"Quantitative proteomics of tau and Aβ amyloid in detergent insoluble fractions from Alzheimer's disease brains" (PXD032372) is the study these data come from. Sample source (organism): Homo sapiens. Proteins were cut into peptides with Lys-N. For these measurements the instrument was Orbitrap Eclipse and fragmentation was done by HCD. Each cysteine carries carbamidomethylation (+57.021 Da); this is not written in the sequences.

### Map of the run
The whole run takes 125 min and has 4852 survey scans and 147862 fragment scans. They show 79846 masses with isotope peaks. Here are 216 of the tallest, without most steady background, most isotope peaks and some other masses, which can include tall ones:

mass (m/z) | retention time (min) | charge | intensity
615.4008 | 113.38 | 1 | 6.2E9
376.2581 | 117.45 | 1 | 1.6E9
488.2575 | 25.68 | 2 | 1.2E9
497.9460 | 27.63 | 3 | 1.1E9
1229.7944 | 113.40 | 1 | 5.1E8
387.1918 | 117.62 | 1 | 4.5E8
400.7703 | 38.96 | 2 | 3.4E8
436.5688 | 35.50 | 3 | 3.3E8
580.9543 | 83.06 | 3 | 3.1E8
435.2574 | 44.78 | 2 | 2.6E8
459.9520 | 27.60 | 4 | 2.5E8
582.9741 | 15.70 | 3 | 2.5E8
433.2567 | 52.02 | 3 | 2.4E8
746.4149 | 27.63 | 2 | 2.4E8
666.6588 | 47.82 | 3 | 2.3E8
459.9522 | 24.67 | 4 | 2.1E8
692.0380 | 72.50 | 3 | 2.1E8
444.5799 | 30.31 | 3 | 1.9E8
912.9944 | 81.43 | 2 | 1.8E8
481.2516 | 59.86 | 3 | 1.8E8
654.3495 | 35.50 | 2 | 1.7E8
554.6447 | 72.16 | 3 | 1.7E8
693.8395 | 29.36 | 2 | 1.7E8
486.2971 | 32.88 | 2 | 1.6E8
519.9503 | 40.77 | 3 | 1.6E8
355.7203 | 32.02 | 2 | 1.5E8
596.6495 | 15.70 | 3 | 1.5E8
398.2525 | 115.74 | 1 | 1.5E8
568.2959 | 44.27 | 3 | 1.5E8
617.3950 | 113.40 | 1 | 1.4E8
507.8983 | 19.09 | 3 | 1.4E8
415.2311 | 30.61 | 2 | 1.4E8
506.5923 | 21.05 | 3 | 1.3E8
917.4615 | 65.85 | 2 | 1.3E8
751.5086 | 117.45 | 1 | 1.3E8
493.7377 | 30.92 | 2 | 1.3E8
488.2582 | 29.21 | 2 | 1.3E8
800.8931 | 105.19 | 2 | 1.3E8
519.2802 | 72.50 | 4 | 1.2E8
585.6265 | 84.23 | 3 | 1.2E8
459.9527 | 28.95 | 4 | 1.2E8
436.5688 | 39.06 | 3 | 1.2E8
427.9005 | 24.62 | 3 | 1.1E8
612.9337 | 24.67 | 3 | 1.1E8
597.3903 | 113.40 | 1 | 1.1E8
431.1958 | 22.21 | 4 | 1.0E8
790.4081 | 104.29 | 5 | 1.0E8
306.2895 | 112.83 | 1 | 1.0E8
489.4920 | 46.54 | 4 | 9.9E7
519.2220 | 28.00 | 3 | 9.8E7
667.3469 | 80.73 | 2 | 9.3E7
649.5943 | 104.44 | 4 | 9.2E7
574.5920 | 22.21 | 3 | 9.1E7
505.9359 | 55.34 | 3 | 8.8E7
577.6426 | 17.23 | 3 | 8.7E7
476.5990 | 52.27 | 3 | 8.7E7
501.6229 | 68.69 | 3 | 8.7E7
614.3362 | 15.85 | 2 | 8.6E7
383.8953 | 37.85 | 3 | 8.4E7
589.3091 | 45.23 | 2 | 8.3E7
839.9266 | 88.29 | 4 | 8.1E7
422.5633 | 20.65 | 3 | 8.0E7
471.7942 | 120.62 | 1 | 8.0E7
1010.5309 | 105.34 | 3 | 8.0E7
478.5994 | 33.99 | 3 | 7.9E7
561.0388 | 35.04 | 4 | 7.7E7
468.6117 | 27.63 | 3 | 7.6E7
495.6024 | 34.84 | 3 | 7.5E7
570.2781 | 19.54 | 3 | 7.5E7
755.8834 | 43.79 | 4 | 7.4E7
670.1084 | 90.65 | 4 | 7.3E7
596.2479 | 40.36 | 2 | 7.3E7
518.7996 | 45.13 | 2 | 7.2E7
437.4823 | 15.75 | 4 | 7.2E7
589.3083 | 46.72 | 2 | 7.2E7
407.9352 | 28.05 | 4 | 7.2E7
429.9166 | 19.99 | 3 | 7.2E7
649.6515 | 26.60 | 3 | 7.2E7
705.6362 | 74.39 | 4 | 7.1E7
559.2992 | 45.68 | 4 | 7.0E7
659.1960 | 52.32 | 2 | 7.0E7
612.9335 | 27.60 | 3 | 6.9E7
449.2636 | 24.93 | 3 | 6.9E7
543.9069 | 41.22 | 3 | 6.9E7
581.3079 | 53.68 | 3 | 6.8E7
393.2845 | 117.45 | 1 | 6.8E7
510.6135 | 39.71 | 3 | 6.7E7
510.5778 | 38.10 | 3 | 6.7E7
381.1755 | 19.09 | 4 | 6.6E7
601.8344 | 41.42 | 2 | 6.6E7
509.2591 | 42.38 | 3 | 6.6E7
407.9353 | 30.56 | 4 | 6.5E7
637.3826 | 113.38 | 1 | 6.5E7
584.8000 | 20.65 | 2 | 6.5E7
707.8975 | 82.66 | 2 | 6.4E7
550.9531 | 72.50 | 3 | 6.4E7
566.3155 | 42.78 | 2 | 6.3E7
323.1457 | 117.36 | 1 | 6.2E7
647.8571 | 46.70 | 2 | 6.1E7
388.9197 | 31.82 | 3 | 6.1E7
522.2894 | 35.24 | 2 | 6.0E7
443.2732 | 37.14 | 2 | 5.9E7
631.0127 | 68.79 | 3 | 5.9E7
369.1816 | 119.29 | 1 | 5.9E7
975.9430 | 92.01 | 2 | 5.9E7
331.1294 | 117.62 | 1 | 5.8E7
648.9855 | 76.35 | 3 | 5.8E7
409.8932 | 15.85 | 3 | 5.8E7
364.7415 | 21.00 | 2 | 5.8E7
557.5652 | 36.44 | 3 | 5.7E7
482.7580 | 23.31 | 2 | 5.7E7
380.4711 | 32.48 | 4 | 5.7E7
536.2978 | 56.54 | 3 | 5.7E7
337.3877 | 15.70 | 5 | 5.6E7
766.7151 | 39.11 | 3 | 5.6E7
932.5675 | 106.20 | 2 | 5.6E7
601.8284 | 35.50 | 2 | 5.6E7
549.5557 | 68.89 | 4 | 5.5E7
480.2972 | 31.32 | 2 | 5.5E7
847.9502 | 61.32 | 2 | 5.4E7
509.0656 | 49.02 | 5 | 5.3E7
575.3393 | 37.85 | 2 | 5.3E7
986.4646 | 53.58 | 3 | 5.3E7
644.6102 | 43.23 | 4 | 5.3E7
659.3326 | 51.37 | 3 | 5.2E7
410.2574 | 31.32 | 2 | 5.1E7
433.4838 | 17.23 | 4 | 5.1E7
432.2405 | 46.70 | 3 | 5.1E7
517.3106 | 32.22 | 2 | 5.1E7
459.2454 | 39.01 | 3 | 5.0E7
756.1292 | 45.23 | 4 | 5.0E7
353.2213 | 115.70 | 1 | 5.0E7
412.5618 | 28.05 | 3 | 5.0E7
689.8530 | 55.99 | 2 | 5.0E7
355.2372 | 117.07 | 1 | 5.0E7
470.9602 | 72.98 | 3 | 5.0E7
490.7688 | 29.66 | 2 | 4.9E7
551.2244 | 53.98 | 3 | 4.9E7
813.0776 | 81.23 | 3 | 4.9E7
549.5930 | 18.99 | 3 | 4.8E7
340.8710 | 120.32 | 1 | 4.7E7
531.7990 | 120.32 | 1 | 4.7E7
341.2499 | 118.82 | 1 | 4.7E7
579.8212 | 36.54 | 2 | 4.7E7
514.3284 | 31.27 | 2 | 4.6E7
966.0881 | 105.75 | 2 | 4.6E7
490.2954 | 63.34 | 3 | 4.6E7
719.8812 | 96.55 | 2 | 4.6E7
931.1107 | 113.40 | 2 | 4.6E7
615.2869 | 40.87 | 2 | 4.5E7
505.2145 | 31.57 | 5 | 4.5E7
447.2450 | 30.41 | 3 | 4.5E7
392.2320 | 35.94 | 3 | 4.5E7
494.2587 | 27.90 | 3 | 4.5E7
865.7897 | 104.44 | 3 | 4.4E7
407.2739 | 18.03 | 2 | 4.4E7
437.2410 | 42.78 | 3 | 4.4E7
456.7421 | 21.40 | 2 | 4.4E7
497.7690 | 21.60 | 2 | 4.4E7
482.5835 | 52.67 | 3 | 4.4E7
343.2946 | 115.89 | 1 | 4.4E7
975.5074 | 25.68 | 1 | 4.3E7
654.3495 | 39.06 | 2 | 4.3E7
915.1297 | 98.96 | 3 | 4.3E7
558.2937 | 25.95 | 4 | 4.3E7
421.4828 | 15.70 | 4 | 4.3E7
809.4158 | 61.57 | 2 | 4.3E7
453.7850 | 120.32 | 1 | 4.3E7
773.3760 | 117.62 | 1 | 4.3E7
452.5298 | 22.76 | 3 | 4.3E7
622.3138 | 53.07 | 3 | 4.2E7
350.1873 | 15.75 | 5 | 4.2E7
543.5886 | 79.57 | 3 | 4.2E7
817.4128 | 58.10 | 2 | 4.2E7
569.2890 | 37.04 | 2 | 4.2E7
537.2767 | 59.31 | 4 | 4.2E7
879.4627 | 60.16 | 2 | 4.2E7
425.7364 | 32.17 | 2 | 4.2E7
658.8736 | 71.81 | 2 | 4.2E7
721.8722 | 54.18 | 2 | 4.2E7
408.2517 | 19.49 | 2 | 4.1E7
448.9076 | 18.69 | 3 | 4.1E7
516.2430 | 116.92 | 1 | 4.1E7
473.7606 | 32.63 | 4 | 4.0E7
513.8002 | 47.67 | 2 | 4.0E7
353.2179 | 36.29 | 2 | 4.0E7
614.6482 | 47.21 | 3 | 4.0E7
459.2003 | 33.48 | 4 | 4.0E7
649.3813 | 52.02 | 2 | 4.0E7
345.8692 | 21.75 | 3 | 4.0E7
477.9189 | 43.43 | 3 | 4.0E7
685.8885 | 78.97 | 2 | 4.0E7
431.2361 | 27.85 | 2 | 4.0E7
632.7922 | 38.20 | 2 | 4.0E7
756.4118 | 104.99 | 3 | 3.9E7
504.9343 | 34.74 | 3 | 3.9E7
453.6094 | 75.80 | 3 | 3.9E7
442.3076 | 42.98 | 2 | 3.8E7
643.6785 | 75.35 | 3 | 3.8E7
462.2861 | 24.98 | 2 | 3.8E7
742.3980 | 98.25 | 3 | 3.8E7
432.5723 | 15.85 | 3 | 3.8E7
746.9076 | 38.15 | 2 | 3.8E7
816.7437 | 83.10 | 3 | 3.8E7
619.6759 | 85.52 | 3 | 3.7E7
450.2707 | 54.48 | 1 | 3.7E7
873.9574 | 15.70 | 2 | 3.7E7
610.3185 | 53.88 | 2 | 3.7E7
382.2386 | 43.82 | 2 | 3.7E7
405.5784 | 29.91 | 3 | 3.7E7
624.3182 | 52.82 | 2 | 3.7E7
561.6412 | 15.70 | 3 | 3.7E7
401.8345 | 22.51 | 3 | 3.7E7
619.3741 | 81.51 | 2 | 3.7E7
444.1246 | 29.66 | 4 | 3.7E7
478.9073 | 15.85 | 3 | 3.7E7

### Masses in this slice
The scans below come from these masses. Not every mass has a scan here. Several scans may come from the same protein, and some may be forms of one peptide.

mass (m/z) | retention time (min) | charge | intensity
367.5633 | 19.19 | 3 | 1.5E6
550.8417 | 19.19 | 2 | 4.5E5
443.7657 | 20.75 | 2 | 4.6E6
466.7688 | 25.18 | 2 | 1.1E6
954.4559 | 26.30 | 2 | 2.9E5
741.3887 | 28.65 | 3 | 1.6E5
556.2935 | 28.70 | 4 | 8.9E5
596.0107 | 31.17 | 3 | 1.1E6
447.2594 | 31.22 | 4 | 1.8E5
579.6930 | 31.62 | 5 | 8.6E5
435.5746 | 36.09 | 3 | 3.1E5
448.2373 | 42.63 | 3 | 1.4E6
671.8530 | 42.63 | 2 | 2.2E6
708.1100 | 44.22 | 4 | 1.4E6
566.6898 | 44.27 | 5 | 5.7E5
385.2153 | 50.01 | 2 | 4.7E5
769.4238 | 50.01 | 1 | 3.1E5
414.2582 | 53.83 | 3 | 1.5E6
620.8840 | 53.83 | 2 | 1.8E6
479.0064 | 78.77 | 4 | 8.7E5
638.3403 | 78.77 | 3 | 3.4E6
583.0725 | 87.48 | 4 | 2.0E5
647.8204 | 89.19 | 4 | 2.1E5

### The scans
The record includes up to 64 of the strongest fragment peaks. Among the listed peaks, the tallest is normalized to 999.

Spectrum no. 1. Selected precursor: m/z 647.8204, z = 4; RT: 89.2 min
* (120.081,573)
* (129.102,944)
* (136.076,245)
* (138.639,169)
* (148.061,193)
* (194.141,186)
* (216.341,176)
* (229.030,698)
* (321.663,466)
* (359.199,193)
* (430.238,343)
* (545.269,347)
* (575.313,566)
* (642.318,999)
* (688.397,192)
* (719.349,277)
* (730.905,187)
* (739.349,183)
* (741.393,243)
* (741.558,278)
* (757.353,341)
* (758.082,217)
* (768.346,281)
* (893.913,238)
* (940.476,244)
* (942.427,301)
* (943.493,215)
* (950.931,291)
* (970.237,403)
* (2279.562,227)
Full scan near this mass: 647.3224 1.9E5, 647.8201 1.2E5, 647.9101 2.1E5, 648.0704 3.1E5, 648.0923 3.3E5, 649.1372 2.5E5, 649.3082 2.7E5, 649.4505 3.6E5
ID: KIADFLNSFDMSCRSRLATLNE - 60%
Source protein: Protein BRICK1 (BRK1, Q8WUW1), if the peptide is right
Identified fragments:
* (120.081,573) immonium F
* (129.102,944) ?
* (136.076,245) ?
* (138.639,169) ?
* (148.061,193) y1
* (194.141,186) ?
* (216.341,176) ?
* (229.030,698) ?
* (321.663,466) ?
* (359.199,193) ?
* (430.238,343) ?
* (545.269,347) ?
* (575.313,566) b5
* (642.318,999) ?
* (688.397,192) b6
* (719.349,277) y12 2+
* (730.905,187) ?
* (739.349,183) ?
* (741.393,243) ?
* (741.558,278) ?
* (757.353,341) ?
* (758.082,217) ?
* (768.346,281) y13-NH3 2+
* (893.913,238) y15 2+
* (940.476,244) ?
* (942.427,301) y16-NH3 2+
* (943.493,215) ?
* (950.931,291) y16 2+
* (970.237,403) ?
* (2279.562,227) ?

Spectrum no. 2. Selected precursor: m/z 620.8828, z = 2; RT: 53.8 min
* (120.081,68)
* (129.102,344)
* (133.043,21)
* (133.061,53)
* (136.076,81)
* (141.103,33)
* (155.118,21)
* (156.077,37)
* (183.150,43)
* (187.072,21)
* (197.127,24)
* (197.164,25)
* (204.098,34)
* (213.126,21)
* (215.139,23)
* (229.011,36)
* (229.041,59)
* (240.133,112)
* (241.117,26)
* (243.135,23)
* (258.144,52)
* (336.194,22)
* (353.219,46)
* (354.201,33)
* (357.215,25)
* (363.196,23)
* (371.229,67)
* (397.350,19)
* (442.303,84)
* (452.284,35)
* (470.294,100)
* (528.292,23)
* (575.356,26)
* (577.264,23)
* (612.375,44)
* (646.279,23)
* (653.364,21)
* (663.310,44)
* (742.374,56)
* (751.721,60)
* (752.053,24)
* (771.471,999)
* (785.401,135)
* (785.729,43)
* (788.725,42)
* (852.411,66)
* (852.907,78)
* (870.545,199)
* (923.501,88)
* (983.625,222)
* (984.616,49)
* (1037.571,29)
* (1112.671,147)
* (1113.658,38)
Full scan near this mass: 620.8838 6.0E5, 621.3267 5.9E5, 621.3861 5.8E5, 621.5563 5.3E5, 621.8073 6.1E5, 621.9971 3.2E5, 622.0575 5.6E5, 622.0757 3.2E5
ID: KEIVPVLVSTR - 99%
Source protein: Acetyl-CoA acetyltransferase, cytosolic (ACAT2, Q9BWD1)
Identified fragments:
* (120.081,68) ?
* (129.102,344) ?
* (133.043,21) ?
* (133.061,53) ?
* (136.076,81) ?
* (141.103,33) ?
* (155.118,21) ?
* (156.077,37) ?
* (183.150,43) ?
* (187.072,21) ?
* (197.127,24) int VP
* (197.164,25) ?
* (204.098,34) ?
* (213.126,21) ?
* (215.139,23) int EI-CO
* (229.011,36) ?
* (229.041,59) ?
* (240.133,112) b2-H2O
* (241.117,26) b2-NH3
* (243.135,23) int EI
* (258.144,52) b2
* (336.194,22) ?
* (353.219,46) b3-H2O
* (354.201,33) b3-NH3
* (357.215,25) ?
* (363.196,23) y3
* (371.229,67) b3
* (397.350,19) ?
* (442.303,84) a4
* (452.284,35) b4-H2O
* (470.294,100) b4
* (528.292,23) ?
* (575.356,26) y5
* (577.264,23) ?
* (612.375,44) prec-NH3 2+
* (646.279,23) ?
* (653.364,21) ?
* (663.310,44) ?
* (742.374,56) ?
* (751.721,60) ?
* (752.053,24) ?
* (771.471,999) y7
* (785.401,135) ?
* (785.729,43) ?
* (788.725,42) ?
* (852.411,66) ?
* (852.907,78) ?
* (870.545,199) y8
* (923.501,88) ?
* (983.625,222) y9
* (984.616,49) ?
* (1037.571,29) ?
* (1112.671,147) y10
* (1113.658,38) ?

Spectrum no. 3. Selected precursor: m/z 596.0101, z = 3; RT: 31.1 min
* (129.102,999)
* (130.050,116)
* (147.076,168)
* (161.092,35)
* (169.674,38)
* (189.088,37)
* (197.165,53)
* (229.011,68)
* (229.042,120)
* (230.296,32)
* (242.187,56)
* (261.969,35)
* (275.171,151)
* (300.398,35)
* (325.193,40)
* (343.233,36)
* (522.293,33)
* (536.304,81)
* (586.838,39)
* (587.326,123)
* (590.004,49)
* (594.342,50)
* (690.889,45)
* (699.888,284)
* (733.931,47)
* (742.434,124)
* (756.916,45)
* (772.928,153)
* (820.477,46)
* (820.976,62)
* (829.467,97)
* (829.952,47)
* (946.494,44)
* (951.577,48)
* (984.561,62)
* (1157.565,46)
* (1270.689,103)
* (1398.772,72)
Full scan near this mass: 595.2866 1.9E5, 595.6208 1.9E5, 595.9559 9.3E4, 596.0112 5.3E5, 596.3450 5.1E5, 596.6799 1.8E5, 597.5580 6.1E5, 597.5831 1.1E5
ID: KLTSTSAITRQPNIKQ - 99%
Source protein: Phosphofurin acidic cluster sorting protein 1 (PACS1, Q6VY07)
Identified fragments:
* (129.102,999) ?
* (130.050,116) y1-NH3
* (147.076,168) y1
* (161.092,35) ?
* (169.674,38) ?
* (189.088,37) ?
* (197.165,53) ?
* (229.011,68) ?
* (229.042,120) ?
* (230.296,32) ?
* (242.187,56) b2
* (261.969,35) ?
* (275.171,151) y2
* (300.398,35) ?
* (325.193,40) ?
* (343.233,36) b3
* (522.293,33) ?
* (536.304,81) ?
* (586.838,39) ?
* (587.326,123) ?
* (590.004,49) prec-H2O 3+
* (594.342,50) b11 2+
* (690.889,45) b13-H2O 2+
* (699.888,284) b13 2+
* (733.931,47) ?
* (742.434,124) ?
* (756.916,45) ?
* (772.928,153) y14 2+
* (820.477,46) b15 2+
* (820.976,62) b15 2+ isotope
* (829.467,97) y15 2+
* (829.952,47) ?
* (946.494,44) ?
* (951.577,48) ?
* (984.561,62) y8
* (1157.565,46) ?
* (1270.689,103) ?
* (1398.772,72) b13

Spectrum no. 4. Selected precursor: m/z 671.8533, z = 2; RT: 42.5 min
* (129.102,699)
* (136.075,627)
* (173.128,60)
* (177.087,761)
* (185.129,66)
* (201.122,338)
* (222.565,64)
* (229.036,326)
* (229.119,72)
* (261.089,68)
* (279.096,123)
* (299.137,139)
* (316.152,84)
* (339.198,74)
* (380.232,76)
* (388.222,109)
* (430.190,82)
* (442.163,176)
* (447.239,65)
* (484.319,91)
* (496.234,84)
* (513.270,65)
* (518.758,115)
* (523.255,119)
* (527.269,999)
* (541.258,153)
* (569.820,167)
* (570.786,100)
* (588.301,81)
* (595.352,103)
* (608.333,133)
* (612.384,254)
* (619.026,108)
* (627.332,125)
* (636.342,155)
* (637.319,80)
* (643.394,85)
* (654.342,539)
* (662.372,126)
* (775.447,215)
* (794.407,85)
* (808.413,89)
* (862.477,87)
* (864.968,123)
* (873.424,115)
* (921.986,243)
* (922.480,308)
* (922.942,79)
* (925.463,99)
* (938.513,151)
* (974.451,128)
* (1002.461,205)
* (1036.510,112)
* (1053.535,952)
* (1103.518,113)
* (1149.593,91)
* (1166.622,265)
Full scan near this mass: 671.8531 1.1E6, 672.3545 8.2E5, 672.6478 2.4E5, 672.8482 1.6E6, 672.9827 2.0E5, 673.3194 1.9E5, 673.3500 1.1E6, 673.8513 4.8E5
ID: KKNLQYYDISA - 99%
Source protein: GTP-binding nuclear protein Ran (RAN, P62826)
Identified fragments:
* (129.102,699) ?
* (136.075,627) immonium Y
* (173.128,60) int IS-CO
* (177.087,761) y2
* (185.129,66) ?
* (201.122,338) int IS
* (222.565,64) ?
* (229.036,326) ?
* (229.119,72) int DI
* (261.089,68) ?
* (279.096,123) int YD
* (299.137,139) ?
* (316.152,84) int DIS
* (339.198,74) ?
* (380.232,76) ?
* (388.222,109) b6 2+
* (430.190,82) ?
* (442.163,176) int YYD
* (447.239,65) ?
* (484.319,91) b4
* (496.234,84) ?
* (513.270,65) ?
* (518.758,115) b8-NH3 2+
* (523.255,119) ?
* (527.269,999) b8 2+
* (541.258,153) ?
* (569.820,167) ?
* (570.786,100) ?
* (588.301,81) ?
* (595.352,103) b5-NH3
* (608.333,133) ?
* (612.384,254) b5
* (619.026,108) ?
* (627.332,125) b10 2+
* (636.342,155) ?
* (637.319,80) ?
* (643.394,85) ?
* (654.342,539) ?
* (662.372,126) ?
* (775.447,215) b6
* (794.407,85) ?
* (808.413,89) ?
* (862.477,87) ?
* (864.968,123) ?
* (873.424,115) ?
* (921.986,243) ?
* (922.480,308) ?
* (922.942,79) ?
* (925.463,99) ?
* (938.513,151) b7
* (974.451,128) ?
* (1002.461,205) ?
* (1036.510,112) b8-NH3
* (1053.535,952) b8
* (1103.518,113) ?
* (1149.593,91) b9-NH3
* (1166.622,265) b9

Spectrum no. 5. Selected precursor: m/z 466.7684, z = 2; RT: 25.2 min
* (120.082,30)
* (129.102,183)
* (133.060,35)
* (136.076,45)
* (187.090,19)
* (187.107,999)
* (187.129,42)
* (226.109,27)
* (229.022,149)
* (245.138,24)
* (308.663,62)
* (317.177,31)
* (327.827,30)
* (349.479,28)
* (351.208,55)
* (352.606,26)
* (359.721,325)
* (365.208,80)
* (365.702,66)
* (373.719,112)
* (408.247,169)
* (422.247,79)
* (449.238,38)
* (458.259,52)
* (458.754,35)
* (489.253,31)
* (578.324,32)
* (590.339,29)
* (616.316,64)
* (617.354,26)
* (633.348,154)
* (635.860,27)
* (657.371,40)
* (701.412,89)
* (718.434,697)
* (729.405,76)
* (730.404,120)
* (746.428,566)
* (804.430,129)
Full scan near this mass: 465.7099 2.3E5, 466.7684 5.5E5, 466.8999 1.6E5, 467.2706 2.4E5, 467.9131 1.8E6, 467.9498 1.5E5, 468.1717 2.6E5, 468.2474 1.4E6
ID: KFRSNLPA - 95%
Source protein: Large ribosomal subunit protein eL33 (RPL35A, P18077)
Identified fragments:
* (120.082,30) immonium F
* (129.102,183) ?
* (133.060,35) ?
* (136.076,45) ?
* (187.090,19) ?
* (187.107,999) y2
* (187.129,42) ?
* (226.109,27) ?
* (229.022,149) ?
* (245.138,24) ?
* (308.663,62) b5-NH3 2+
* (317.177,31) b5 2+
* (327.827,30) ?
* (349.479,28) ?
* (351.208,55) ?
* (352.606,26) ?
* (359.721,325) ?
* (365.208,80) b6-NH3 2+
* (365.702,66) ?
* (373.719,112) b6 2+
* (408.247,169) ?
* (422.247,79) b7 2+
* (449.238,38) ?
* (458.259,52) prec-NH3 2+
* (458.754,35) ?
* (489.253,31) ?
* (578.324,32) ?
* (590.339,29) ?
* (616.316,64) b5-NH3
* (617.354,26) ?
* (633.348,154) b5
* (635.860,27) ?
* (657.371,40) y6
* (701.412,89) ?
* (718.434,697) a6
* (729.405,76) b6-NH3
* (730.404,120) ?
* (746.428,566) b6
* (804.430,129) y7

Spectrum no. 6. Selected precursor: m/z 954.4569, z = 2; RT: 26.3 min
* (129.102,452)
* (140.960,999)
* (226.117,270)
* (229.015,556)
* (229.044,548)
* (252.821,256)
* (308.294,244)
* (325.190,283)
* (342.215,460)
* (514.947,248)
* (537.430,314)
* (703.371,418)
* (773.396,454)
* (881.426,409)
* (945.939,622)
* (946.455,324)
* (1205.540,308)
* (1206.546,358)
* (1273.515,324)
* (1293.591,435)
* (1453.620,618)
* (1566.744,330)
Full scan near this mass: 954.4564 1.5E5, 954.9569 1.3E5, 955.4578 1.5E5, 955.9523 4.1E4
ID: KNVLCSACSGQGGKSGAVQ - 90%
Source protein: DnaJ homolog subfamily A member 2 (DNAJA2, O60884)
Identified fragments:
* (129.102,452) ?
* (140.960,999) ?
* (226.117,270) b2-NH3
* (229.015,556) ?
* (229.044,548) ?
* (252.821,256) ?
* (308.294,244) ?
* (325.190,283) b3-NH3
* (342.215,460) b3
* (514.947,248) ?
* (537.430,314) ?
* (703.371,418) y8
* (773.396,454) b7
* (881.426,409) b18 2+
* (945.939,622) prec-NH3 2+
* (946.455,324) ?
* (1205.540,308) b11
* (1206.546,358) y13
* (1273.515,324) ?
* (1293.591,435) y14
* (1453.620,618) y15
* (1566.744,330) ?

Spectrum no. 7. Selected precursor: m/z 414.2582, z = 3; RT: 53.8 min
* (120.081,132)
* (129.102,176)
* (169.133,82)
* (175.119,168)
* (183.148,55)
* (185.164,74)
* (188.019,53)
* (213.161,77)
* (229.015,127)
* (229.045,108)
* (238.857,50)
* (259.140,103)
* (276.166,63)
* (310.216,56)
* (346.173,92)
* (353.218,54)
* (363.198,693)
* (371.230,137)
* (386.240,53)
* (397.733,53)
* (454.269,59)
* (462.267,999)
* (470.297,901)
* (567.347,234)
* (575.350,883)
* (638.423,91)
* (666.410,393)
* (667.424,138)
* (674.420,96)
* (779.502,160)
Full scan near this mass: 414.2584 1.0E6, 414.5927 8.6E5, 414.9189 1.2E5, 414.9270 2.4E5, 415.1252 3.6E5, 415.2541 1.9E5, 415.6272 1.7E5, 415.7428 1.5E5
Same neutral mass as scan 2, in a different charge state and at about the same time. The peaks in common include scan 2's b3, b4, y3 and y5.
ID: KEIVPVLVSTR - 99%
Source protein: Acetyl-CoA acetyltransferase, cytosolic (ACAT2, Q9BWD1)
Identified fragments:
* (120.081,132) ?
* (129.102,176) ?
* (169.133,82) ?
* (175.119,168) y1
* (183.148,55) ?
* (185.164,74) int IV-CO
* (188.019,53) ?
* (213.161,77) int IV
* (229.015,127) ?
* (229.045,108) ?
* (238.857,50) ?
* (259.140,103) y2-NH3
* (276.166,63) y2
* (310.216,56) ?
* (346.173,92) y3-NH3
* (353.218,54) b3-H2O
* (363.198,693) y3
* (371.230,137) b3
* (386.240,53) y7 2+
* (397.733,53) ?
* (454.269,59) ?
* (462.267,999) y4
* (470.297,901) b4
* (567.347,234) b5
* (575.350,883) y5
* (638.423,91) ?
* (666.410,393) ?
* (667.424,138) ?
* (674.420,96) y6
* (779.502,160) b7

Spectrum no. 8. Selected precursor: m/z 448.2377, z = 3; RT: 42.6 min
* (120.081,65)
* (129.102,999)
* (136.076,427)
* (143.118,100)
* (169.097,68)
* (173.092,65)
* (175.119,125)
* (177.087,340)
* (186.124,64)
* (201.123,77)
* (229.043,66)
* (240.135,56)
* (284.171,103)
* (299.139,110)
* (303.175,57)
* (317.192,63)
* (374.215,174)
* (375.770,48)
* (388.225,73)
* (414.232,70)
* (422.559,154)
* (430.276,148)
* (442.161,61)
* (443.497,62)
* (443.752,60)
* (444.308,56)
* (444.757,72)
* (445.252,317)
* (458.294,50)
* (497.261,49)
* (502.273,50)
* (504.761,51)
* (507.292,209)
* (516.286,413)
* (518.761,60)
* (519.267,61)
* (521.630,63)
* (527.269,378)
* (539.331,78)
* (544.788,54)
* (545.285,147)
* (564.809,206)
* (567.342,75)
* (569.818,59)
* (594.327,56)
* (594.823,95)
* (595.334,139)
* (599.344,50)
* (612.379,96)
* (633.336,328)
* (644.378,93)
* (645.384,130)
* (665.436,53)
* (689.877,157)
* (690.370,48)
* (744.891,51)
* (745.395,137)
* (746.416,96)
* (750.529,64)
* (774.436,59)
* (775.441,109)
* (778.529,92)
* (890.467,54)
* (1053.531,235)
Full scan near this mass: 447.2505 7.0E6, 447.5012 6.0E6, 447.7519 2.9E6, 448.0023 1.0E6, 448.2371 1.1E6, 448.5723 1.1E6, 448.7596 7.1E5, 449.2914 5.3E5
The same neutral mass as scan 4, in a different charge state and at about the same time. The peaks in common include scan 4's b5, b6, b6 2+, b8, b8 2+ and y2.
ID: KKNLQYYDISA - 99%
Source protein: GTP-binding nuclear protein Ran (RAN, P62826)
Identified fragments:
* (120.081,65) ?
* (129.102,999) b2 2+
* (136.076,427) immonium Y
* (143.118,100) ?
* (169.097,68) ?
* (173.092,65) ?
* (175.119,125) ?
* (177.087,340) y2
* (186.124,64) b3 2+
* (201.123,77) ?
* (229.043,66) ?
* (240.135,56) ?
* (284.171,103) ?
* (299.139,110) ?
* (303.175,57) ?
* (317.192,63) ?
* (374.215,174) ?
* (375.770,48) ?
* (388.225,73) b6 2+
* (414.232,70) ?
* (422.559,154) ?
* (430.276,148) ?
* (442.161,61) int YYD
* (443.497,62) ?
* (443.752,60) ?
* (444.308,56) ?
* (444.757,72) ?
* (445.252,317) ?
* (458.294,50) ?
* (497.261,49) ?
* (502.273,50) ?
* (504.761,51) ?
* (507.292,209) ?
* (516.286,413) ?
* (518.761,60) b8-NH3 2+
* (519.267,61) b8-NH3 2+ isotope
* (521.630,63) ?
* (527.269,378) b8 2+
* (539.331,78) ?
* (544.788,54) ?
* (545.285,147) ?
* (564.809,206) ?
* (567.342,75) ?
* (569.818,59) ?
* (594.327,56) ?
* (594.823,95) ?
* (595.334,139) ?
* (599.344,50) ?
* (612.379,96) b5
* (633.336,328) ?
* (644.378,93) ?
* (645.384,130) ?
* (665.436,53) ?
* (689.877,157) ?
* (690.370,48) ?
* (744.891,51) ?
* (745.395,137) ?
* (746.416,96) ?
* (750.529,64) ?
* (774.436,59) ?
* (775.441,109) b6
* (778.529,92) ?
* (890.467,54) ?
* (1053.531,235) b8

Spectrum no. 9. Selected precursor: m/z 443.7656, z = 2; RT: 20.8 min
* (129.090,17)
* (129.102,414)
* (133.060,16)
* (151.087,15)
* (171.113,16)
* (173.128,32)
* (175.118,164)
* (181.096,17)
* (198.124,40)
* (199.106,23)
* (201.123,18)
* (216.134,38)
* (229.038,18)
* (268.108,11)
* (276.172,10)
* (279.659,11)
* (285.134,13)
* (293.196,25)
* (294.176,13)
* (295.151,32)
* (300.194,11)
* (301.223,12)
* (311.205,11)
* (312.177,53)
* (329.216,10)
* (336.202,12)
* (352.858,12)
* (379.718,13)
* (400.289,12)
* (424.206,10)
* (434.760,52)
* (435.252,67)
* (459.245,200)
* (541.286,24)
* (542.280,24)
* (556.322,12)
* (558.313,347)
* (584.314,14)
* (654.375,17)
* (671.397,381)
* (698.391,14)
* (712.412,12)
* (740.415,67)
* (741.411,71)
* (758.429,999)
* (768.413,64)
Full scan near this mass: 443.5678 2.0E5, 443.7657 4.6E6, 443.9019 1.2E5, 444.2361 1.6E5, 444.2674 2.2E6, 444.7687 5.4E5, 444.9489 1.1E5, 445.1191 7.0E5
ID: KSIVFHR - 99%
Source protein: GTP-binding nuclear protein Ran (RAN, P62826)
Identified fragments:
* (129.090,17) ?
* (129.102,414) ?
* (133.060,16) ?
* (151.087,15) ?
* (171.113,16) ?
* (173.128,32) int SI-CO
* (175.118,164) y1
* (181.096,17) ?
* (198.124,40) b2-H2O
* (199.106,23) b2-NH3
* (201.123,18) int SI
* (216.134,38) b2
* (229.038,18) ?
* (268.108,11) ?
* (276.172,10) ?
* (279.659,11) y4 2+
* (285.134,13) int FH
* (293.196,25) ?
* (294.176,13) ?
* (295.151,32) y2-NH3
* (300.194,11) int SIV
* (301.223,12) a3
* (311.205,11) b3-H2O
* (312.177,53) y2
* (329.216,10) b3
* (336.202,12) y5 2+
* (352.858,12) ?
* (379.718,13) y6 2+
* (400.289,12) ?
* (424.206,10) ?
* (434.760,52) prec-H2O 2+
* (435.252,67) prec-NH3 2+
* (459.245,200) y3
* (541.286,24) y4-NH3
* (542.280,24) ?
* (556.322,12) ?
* (558.313,347) y4
* (584.314,14) ?
* (654.375,17) y5-NH3
* (671.397,381) y5
* (698.391,14) ?
* (712.412,12) b6
* (740.415,67) y6-H2O
* (741.411,71) ?
* (758.429,999) y6
* (768.413,64) ?

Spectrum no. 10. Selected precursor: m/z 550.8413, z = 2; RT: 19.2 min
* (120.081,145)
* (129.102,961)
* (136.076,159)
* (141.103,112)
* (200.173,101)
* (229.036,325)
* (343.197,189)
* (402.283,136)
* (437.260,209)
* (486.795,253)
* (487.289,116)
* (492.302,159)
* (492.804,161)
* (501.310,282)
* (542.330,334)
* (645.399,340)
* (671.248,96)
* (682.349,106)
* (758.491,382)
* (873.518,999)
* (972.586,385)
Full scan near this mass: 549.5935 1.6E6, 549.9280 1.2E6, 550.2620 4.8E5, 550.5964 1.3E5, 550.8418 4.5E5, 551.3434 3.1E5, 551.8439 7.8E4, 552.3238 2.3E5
ID: KVDIKDRKV - 99%
Source protein: GTP-binding nuclear protein Ran (RAN, P62826)
Identified fragments:
* (120.081,145) ?
* (129.102,961) ?
* (136.076,159) ?
* (141.103,112) ?
* (200.173,101) a2
* (229.036,325) ?
* (343.197,189) b3
* (402.283,136) y3
* (437.260,209) y7 2+
* (486.795,253) y8 2+
* (487.289,116) ?
* (492.302,159) b8 2+
* (492.804,161) b8 2+ isotope
* (501.310,282) ?
* (542.330,334) prec-NH3 2+
* (645.399,340) y5
* (671.248,96) ?
* (682.349,106) ?
* (758.491,382) y6
* (873.518,999) y7
* (972.586,385) y8

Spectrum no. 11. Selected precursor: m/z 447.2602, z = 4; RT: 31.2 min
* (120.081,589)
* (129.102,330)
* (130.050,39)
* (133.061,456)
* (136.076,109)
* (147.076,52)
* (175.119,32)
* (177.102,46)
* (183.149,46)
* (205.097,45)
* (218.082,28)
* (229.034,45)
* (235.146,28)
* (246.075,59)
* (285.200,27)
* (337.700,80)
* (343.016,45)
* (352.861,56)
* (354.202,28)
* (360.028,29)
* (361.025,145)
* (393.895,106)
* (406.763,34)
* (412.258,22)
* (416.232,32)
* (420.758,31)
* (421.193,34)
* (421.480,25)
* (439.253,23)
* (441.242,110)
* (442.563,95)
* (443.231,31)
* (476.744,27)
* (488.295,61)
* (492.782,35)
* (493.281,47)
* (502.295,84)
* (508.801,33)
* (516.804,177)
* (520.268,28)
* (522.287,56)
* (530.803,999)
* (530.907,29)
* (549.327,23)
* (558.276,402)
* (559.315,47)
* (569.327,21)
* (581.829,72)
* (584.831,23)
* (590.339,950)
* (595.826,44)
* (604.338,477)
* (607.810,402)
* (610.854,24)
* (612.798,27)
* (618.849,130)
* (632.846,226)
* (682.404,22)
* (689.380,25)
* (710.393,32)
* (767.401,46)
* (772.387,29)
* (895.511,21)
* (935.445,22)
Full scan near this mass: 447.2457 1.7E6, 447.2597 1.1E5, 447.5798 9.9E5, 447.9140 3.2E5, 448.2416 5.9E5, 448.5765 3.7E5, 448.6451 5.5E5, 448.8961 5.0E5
ID: KLTSTSAITRQPNIKQ - 90%
Source protein: Phosphofurin acidic cluster sorting protein 1 (PACS1, Q6VY07)
Identified fragments:
* (120.081,589) ?
* (129.102,330) ?
* (130.050,39) y1-NH3
* (133.061,456) ?
* (136.076,109) ?
* (147.076,52) y1
* (175.119,32) ?
* (177.102,46) ?
* (183.149,46) ?
* (205.097,45) ?
* (218.082,28) ?
* (229.034,45) ?
* (235.146,28) ?
* (246.075,59) ?
* (285.200,27) ?
* (337.700,80) ?
* (343.016,45) ?
* (352.861,56) ?
* (354.202,28) ?
* (360.028,29) ?
* (361.025,145) ?
* (393.895,106) ?
* (406.763,34) ?
* (412.258,22) b4-H2O
* (416.232,32) ?
* (420.758,31) ?
* (421.193,34) ?
* (421.480,25) ?
* (439.253,23) ?
* (441.242,110) ?
* (442.563,95) ?
* (443.231,31) ?
* (476.744,27) ?
* (488.295,61) ?
* (492.782,35) y8 2+
* (493.281,47) ?
* (502.295,84) y4
* (508.801,33) ?
* (516.804,177) ?
* (520.268,28) ?
* (522.287,56) ?
* (530.803,999) ?
* (530.907,29) ?
* (549.327,23) y9 2+
* (558.276,402) ?
* (559.315,47) ?
* (569.327,21) ?
* (581.829,72) ?
* (584.831,23) ?
* (590.339,950) ?
* (595.826,44) ?
* (604.338,477) ?
* (607.810,402) ?
* (610.854,24) ?
* (612.798,27) ?
* (618.849,130) ?
* (632.846,226) ?
* (682.404,22) ?
* (689.380,25) b7
* (710.393,32) y6-NH3
* (767.401,46) ?
* (772.387,29) ?
* (895.511,21) ?
* (935.445,22) ?

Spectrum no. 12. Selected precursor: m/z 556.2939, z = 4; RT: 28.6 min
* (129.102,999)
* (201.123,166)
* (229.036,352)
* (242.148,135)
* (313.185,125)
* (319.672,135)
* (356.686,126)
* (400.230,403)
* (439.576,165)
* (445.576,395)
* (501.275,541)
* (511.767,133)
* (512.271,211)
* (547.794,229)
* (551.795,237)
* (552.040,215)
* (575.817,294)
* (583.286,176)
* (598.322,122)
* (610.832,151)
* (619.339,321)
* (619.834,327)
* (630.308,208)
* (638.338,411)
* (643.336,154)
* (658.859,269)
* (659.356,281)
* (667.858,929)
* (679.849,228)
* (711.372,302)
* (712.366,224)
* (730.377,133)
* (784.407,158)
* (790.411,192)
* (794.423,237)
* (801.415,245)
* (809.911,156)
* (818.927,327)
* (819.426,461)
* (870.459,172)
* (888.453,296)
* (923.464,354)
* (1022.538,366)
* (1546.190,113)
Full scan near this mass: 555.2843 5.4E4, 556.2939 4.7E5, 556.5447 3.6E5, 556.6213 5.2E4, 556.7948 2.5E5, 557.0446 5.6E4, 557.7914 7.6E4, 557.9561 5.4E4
ID: KTDLQGSASPSKVEGVHTPRQ - 99%
Source protein: Phosphofurin acidic cluster sorting protein 1 (PACS1, Q6VY07)
Identified fragments:
* (129.102,999) ?
* (201.123,166) ?
* (229.036,352) ?
* (242.148,135) int LQ
* (313.185,125) int PSK
* (319.672,135) y5 2+
* (356.686,126) b7-H2O 2+
* (400.230,403) y3
* (439.576,165) ?
* (445.576,395) y12 3+
* (501.275,541) y4
* (511.767,133) y9 2+
* (512.271,211) ?
* (547.794,229) ?
* (551.795,237) prec-H2O 4+
* (552.040,215) prec-NH3 4+
* (575.817,294) y10 2+
* (583.286,176) ?
* (598.322,122) int PSKVEG
* (610.832,151) y11-NH3 2+
* (619.339,321) y11 2+
* (619.834,327) ?
* (630.308,208) ?
* (638.338,411) y5
* (643.336,154) b6
* (658.859,269) y12-H2O 2+
* (659.356,281) y12-NH3 2+
* (667.858,929) y12 2+
* (679.849,228) ?
* (711.372,302) y13 2+
* (712.366,224) b7-H2O
* (730.377,133) b7
* (784.407,158) b16-NH3 2+
* (790.411,192) y15 2+
* (794.423,237) y7
* (801.415,245) b8
* (809.911,156) y16-H2O 2+
* (818.927,327) y16 2+
* (819.426,461) y16 2+ isotope
* (870.459,172) ?
* (888.453,296) b9
* (923.464,354) y8
* (1022.538,366) y9
* (1546.190,113) ?

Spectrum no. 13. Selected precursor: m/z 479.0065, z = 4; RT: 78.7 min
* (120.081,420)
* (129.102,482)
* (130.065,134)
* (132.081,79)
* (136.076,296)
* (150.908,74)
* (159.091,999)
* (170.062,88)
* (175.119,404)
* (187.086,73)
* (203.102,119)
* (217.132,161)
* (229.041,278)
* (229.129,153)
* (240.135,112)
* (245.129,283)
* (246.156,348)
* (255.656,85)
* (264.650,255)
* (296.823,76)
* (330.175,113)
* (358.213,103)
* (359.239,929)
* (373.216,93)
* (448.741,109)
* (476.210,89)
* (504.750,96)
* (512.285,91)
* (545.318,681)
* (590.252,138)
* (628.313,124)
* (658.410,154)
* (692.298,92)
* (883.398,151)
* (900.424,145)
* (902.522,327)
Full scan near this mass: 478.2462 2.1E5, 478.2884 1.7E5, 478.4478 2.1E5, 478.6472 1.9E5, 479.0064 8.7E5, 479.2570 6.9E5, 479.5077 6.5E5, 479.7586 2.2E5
ID: KSNYNFEKPFLWLAR - 99%
Source protein: GTP-binding nuclear protein Ran (RAN, P62826)
Identified fragments:
* (120.081,420) immonium F
* (129.102,482) ?
* (130.065,134) ?
* (132.081,79) ?
* (136.076,296) immonium Y
* (150.908,74) ?
* (159.091,999) immonium W
* (170.062,88) ?
* (175.119,404) y1
* (187.086,73) ?
* (203.102,119) ?
* (217.132,161) int PF-CO
* (229.041,278) ?
* (229.129,153) y2-NH3
* (240.135,112) ?
* (245.129,283) int PF
* (246.156,348) y2
* (255.656,85) ?
* (264.650,255) y4-NH3 2+
* (296.823,76) ?
* (330.175,113) b3
* (358.213,103) int PFL
* (359.239,929) y3
* (373.216,93) ?
* (448.741,109) ?
* (476.210,89) b4-NH3
* (504.750,96) ?
* (512.285,91) ?
* (545.318,681) y4
* (590.252,138) b5-NH3
* (628.313,124) b10 2+
* (658.410,154) y5
* (692.298,92) ?
* (883.398,151) b7
* (900.424,145) ?
* (902.522,327) y7

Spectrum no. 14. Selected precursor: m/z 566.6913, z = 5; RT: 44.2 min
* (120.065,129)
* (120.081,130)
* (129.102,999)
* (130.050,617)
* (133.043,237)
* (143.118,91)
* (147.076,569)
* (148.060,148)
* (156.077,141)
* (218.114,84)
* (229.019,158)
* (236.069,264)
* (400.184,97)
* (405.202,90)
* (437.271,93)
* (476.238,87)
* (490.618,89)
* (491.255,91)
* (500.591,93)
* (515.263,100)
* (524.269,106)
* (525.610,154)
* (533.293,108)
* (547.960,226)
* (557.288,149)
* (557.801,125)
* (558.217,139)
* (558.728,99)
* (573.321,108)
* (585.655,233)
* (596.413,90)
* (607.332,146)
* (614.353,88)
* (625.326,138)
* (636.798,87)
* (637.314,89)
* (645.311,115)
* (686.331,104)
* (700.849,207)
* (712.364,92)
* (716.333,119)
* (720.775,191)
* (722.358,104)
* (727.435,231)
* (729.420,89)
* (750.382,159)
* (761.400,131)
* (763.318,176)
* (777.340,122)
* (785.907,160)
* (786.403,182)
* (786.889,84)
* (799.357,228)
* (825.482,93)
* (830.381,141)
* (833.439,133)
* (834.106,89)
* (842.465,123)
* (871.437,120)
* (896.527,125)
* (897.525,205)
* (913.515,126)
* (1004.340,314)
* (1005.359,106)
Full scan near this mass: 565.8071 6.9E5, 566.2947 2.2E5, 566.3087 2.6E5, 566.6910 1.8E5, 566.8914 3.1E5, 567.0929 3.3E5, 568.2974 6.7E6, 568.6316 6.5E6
ID: KWQVSREDQDKVAVLSQNRTENAQ - 90%
Source protein: Acetyl-CoA acetyltransferase, cytosolic (ACAT2, Q9BWD1)
Identified fragments:
* (120.065,129) ?
* (120.081,130) ?
* (129.102,999) ?
* (130.050,617) y1-NH3
* (133.043,237) ?
* (143.118,91) ?
* (147.076,569) y1
* (148.060,148) ?
* (156.077,141) ?
* (218.114,84) y2
* (229.019,158) ?
* (236.069,264) ?
* (400.184,97) ?
* (405.202,90) ?
* (437.271,93) ?
* (476.238,87) ?
* (490.618,89) ?
* (491.255,91) ?
* (500.591,93) b12 3+
* (515.263,100) b8 2+
* (524.269,106) b13 3+
* (525.610,154) ?
* (533.293,108) ?
* (547.960,226) ?
* (557.288,149) b14 3+
* (557.801,125) ?
* (558.217,139) ?
* (558.728,99) ?
* (573.321,108) ?
* (585.655,233) ?
* (596.413,90) ?
* (607.332,146) ?
* (614.353,88) ?
* (625.326,138) ?
* (636.798,87) b10 2+
* (637.314,89) ?
* (645.311,115) ?
* (686.331,104) ?
* (700.849,207) b11 2+
* (712.364,92) ?
* (716.333,119) ?
* (720.775,191) ?
* (722.358,104) ?
* (727.435,231) ?
* (729.420,89) ?
* (750.382,159) b12 2+
* (761.400,131) ?
* (763.318,176) ?
* (777.340,122) ?
* (785.907,160) b13 2+
* (786.403,182) b13 2+ isotope
* (786.889,84) ?
* (799.357,228) ?
* (825.482,93) ?
* (830.381,141) ?
* (833.439,133) b21 3+
* (834.106,89) ?
* (842.465,123) ?
* (871.437,120) b22 3+
* (896.527,125) ?
* (897.525,205) ?
* (913.515,126) ?
* (1004.340,314) ?
* (1005.359,106) ?

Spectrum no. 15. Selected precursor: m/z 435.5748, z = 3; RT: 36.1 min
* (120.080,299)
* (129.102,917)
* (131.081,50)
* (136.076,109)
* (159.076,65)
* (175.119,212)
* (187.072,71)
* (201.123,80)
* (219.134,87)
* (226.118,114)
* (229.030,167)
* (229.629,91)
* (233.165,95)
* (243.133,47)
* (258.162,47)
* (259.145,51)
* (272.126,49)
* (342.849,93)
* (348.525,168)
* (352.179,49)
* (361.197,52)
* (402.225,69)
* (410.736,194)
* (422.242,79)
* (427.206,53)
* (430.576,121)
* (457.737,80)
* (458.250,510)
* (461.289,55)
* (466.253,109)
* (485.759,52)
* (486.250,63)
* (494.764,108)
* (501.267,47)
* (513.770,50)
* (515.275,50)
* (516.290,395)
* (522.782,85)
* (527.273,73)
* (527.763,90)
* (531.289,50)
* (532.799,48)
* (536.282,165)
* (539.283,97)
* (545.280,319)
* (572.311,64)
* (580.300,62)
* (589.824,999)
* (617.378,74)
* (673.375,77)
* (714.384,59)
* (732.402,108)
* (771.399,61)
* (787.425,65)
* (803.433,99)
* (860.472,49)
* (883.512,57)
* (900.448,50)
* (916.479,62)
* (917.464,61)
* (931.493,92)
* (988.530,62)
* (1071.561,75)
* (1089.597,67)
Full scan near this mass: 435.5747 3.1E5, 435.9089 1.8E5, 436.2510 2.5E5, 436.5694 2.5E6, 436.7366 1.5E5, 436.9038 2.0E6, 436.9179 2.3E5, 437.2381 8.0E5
ID: KFLENKSPWR - 99%
Source protein: NADH dehydrogenase [ubiquinone] 1 beta subcomplex subunit 6 (NDUFB6, O95139)
Identified fragments:
* (120.080,299) immonium F
* (129.102,917) ?
* (131.081,50) ?
* (136.076,109) ?
* (159.076,65) ?
* (175.119,212) y1
* (187.072,71) ?
* (201.123,80) ?
* (219.134,87) ?
* (226.118,114) ?
* (229.030,167) ?
* (229.629,91) y3 2+
* (233.165,95) ?
* (243.133,47) ?
* (258.162,47) b2-H2O
* (259.145,51) b2-NH3
* (272.126,49) ?
* (342.849,93) ?
* (348.525,168) ?
* (352.179,49) ?
* (361.197,52) y2
* (402.225,69) ?
* (410.736,194) ?
* (422.242,79) ?
* (427.206,53) ?
* (430.576,121) ?
* (457.737,80) ?
* (458.250,510) y3
* (461.289,55) ?
* (466.253,109) ?
* (485.759,52) ?
* (486.250,63) ?
* (494.764,108) ?
* (501.267,47) b4-NH3
* (513.770,50) ?
* (515.275,50) y8 2+
* (516.290,395) ?
* (522.782,85) ?
* (527.273,73) y4-H2O
* (527.763,90) ?
* (531.289,50) ?
* (532.799,48) ?
* (536.282,165) ?
* (539.283,97) ?
* (545.280,319) y4
* (572.311,64) ?
* (580.300,62) y9-NH3 2+
* (589.824,999) ?
* (617.378,74) ?
* (673.375,77) y5
* (714.384,59) ?
* (732.402,108) ?
* (771.399,61) ?
* (787.425,65) y6
* (803.433,99) ?
* (860.472,49) ?
* (883.512,57) ?
* (900.448,50) ?
* (916.479,62) ?
* (917.464,61) ?
* (931.493,92) ?
* (988.530,62) ?
* (1071.561,75) ?
* (1089.597,67) ?
Probably mixed in: KGFKGVDAQGTLS, charge 3, m/z 436.57; its peaks: 219.134 -> y2, 461.289 -> b4, 617.378 -> b6, 732.402 -> b7, 803.433 -> b8, 931.493 -> b9

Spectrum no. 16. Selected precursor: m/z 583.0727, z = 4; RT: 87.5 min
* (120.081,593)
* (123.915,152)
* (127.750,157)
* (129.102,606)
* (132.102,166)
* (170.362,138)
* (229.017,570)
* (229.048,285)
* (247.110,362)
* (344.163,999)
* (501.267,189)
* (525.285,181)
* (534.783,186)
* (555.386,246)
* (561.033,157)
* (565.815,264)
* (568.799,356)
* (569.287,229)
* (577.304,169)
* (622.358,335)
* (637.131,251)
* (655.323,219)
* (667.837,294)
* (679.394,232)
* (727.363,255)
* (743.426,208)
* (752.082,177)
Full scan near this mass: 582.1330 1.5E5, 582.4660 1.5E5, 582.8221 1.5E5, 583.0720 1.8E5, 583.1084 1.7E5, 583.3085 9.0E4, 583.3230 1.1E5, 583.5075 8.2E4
ID: KKSRIFPGDTILETGEVIPPM with an M+1 precursor - 90%
Source protein: NADH dehydrogenase [ubiquinone] 1 beta subcomplex subunit 6 (NDUFB6, O95139)
Identified fragments:
* (120.081,593) immonium F
* (123.915,152) ?
* (127.750,157) ?
* (129.102,606) b2 2+
* (132.102,166) ?
* (170.362,138) ?
* (229.017,570) ?
* (229.048,285) ?
* (247.110,362) y2
* (344.163,999) y3
* (501.267,189) ?
* (525.285,181) ?
* (534.783,186) ?
* (555.386,246) ?
* (561.033,157) ?
* (565.815,264) b10 2+
* (568.799,356) ?
* (569.287,229) ?
* (577.304,169) ?
* (622.358,335) b11 2+
* (637.131,251) ?
* (655.323,219) ?
* (667.837,294) ?
* (679.394,232) ?
* (727.363,255) ?
* (743.426,208) b13 2+
* (752.082,177) ?

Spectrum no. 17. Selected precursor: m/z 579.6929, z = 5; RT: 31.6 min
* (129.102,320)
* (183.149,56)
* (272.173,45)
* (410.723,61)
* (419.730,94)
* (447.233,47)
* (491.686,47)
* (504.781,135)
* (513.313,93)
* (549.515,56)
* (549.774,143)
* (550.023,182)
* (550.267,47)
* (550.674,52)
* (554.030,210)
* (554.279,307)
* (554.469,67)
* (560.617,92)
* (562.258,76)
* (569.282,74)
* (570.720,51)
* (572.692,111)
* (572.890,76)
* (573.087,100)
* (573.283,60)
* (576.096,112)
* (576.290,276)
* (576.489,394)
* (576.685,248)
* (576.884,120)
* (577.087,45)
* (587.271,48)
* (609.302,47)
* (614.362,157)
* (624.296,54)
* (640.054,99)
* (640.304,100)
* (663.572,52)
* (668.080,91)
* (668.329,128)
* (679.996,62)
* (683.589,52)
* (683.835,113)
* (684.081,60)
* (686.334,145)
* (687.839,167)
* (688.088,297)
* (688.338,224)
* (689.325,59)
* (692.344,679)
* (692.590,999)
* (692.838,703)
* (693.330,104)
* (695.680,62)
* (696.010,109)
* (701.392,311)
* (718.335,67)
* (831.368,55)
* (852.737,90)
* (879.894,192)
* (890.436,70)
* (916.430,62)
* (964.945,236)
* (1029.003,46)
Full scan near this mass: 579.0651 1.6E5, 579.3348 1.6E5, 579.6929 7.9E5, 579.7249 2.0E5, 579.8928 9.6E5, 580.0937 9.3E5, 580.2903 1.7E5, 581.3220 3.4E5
ID: KPLSERTNSSDSERSPDLGHSTQIPR - 90%
Source protein: Phosphofurin acidic cluster sorting protein 1 (PACS1, Q6VY07)
Identified fragments:
* (129.102,320) ?
* (183.149,56) ?
* (272.173,45) y2
* (410.723,61) y7-H2O 2+
* (419.730,94) y7 2+
* (447.233,47) ?
* (491.686,47) ?
* (504.781,135) y9 2+
* (513.313,93) y4
* (549.515,56) ?
* (549.774,143) ?
* (550.023,182) ?
* (550.267,47) ?
* (550.674,52) ?
* (554.030,210) ?
* (554.279,307) ?
* (554.469,67) ?
* (560.617,92) y15 3+
* (562.258,76) ?
* (569.282,74) ?
* (570.720,51) ?
* (572.692,111) ?
* (572.890,76) ?
* (573.087,100) ?
* (573.283,60) ?
* (576.096,112) prec-H2O 5+
* (576.290,276) prec-NH3 5+
* (576.489,394) prec-NH3 5+ isotope
* (576.685,248) prec-NH3 5+ 2nd isotope
* (576.884,120) prec-NH3 5+ 3rd isotope
* (577.087,45) ?
* (587.271,48) ?
* (609.302,47) ?
* (614.362,157) y5
* (624.296,54) ?
* (640.054,99) ?
* (640.304,100) ?
* (663.572,52) ?
* (668.080,91) ?
* (668.329,128) ?
* (679.996,62) ?
* (683.589,52) ?
* (683.835,113) ?
* (684.081,60) ?
* (686.334,145) b19 3+
* (687.839,167) ?
* (688.088,297) ?
* (688.338,224) ?
* (689.325,59) ?
* (692.344,679) ?
* (692.590,999) ?
* (692.838,703) ?
* (693.330,104) ?
* (695.680,62) ?
* (696.010,109) ?
* (701.392,311) y6
* (718.335,67) ?
* (831.368,55) ?
* (852.737,90) y23 3+
* (879.894,192) ?
* (890.436,70) y24 3+
* (916.430,62) ?
* (964.945,236) ?
* (1029.003,46) b19 2+

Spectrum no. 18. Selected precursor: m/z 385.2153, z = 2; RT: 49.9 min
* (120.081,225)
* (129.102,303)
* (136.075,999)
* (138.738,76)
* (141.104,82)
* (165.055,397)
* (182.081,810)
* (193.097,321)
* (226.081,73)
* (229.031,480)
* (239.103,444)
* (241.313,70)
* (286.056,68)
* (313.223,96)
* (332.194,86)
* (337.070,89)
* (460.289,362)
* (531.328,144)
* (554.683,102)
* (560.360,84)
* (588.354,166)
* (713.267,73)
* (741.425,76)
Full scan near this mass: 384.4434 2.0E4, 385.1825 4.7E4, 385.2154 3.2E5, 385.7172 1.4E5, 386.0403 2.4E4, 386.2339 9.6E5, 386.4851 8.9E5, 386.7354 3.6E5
ID: KAIFAGY - 99%
Source protein: Large ribosomal subunit protein eL33 (RPL35A, P18077)
Identified fragments:
* (120.081,225) immonium F
* (129.102,303) ?
* (136.075,999) immonium Y
* (138.738,76) ?
* (141.104,82) ?
* (165.055,397) ?
* (182.081,810) y1
* (193.097,321) ?
* (226.081,73) ?
* (229.031,480) ?
* (239.103,444) y2
* (241.313,70) ?
* (286.056,68) ?
* (313.223,96) b3
* (332.194,86) int AIF
* (337.070,89) ?
* (460.289,362) b4
* (531.328,144) b5
* (554.683,102) ?
* (560.360,84) ?
* (588.354,166) b6
* (713.267,73) ?
* (741.425,76) ?

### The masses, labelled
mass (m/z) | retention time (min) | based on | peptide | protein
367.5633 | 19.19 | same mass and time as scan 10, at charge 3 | KVDIKDRKV | RAN
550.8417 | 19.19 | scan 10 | KVDIKDRKV | RAN
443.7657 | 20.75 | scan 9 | KSIVFHR | RAN
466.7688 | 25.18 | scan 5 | KFRSNLPA | RPL35A
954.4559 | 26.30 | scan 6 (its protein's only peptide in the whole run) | KNVLCSACSGQGGKSGAVQ | DNAJA2 (rests on one peptide)
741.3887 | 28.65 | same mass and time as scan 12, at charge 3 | KTDLQGSASPSKVEGVHTPRQ | PACS1
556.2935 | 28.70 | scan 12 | KTDLQGSASPSKVEGVHTPRQ | PACS1
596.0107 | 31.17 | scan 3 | KLTSTSAITRQPNIKQ | PACS1
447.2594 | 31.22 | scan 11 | KLTSTSAITRQPNIKQ | PACS1
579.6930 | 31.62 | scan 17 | KPLSERTNSSDSERSPDLGHSTQIPR | PACS1
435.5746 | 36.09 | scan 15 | KFLENKSPWR | NDUFB6
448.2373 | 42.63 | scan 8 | KKNLQYYDISA | RAN
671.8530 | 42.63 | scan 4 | KKNLQYYDISA | RAN
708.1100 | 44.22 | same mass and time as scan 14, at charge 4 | KWQVSREDQDKVAVLSQNRTENAQ | ACAT2
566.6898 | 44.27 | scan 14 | KWQVSREDQDKVAVLSQNRTENAQ | ACAT2
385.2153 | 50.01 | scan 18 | KAIFAGY | RPL35A
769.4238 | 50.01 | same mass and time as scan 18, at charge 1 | KAIFAGY | RPL35A
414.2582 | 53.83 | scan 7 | KEIVPVLVSTR | ACAT2
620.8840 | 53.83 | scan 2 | KEIVPVLVSTR | ACAT2
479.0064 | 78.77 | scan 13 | KSNYNFEKPFLWLAR | RAN
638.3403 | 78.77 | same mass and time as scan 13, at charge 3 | KSNYNFEKPFLWLAR | RAN
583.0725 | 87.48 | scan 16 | KKSRIFPGDTILETGEVIPPM with an M+1 precursor | NDUFB6
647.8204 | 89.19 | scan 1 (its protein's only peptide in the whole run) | KIADFLNSFDMSCRSRLATLNE (uncertain) | BRK1, if the peptide is right (rests on one peptide)

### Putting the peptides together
- Scans 2, 7 and 14: 2 peptides of Acetyl-CoA acetyltransferase, cytosolic (ACAT2, Q9BWD1). These scans cover residues 170-193 and 200-210 of its 397 residues.
- Scans 3, 11, 12 and 17: 3 peptides of Phosphofurin acidic cluster sorting protein 1 (PACS1, Q6VY07). These scans cover residues 317-332, 487-507 and 520-545 of its 963 residues.
- Scans 4, 8, 9, 10 and 13: 4 peptides of GTP-binding nuclear protein Ran (RAN, P62826). These scans cover residues 123-131 and 134-166 of its 216 residues.
- Scans 5 and 18: 2 peptides of Large ribosomal subunit protein eL33 (RPL35A, P18077). These scans cover residues 8-14 and 87-94 of its 110 residues.
- Scans 15 and 16: 2 peptides of NADH dehydrogenase [ubiquinone] 1 beta subcomplex subunit 6 (NDUFB6, O95139). These scans cover residues 49-58 and 100-120 of its 128 residues.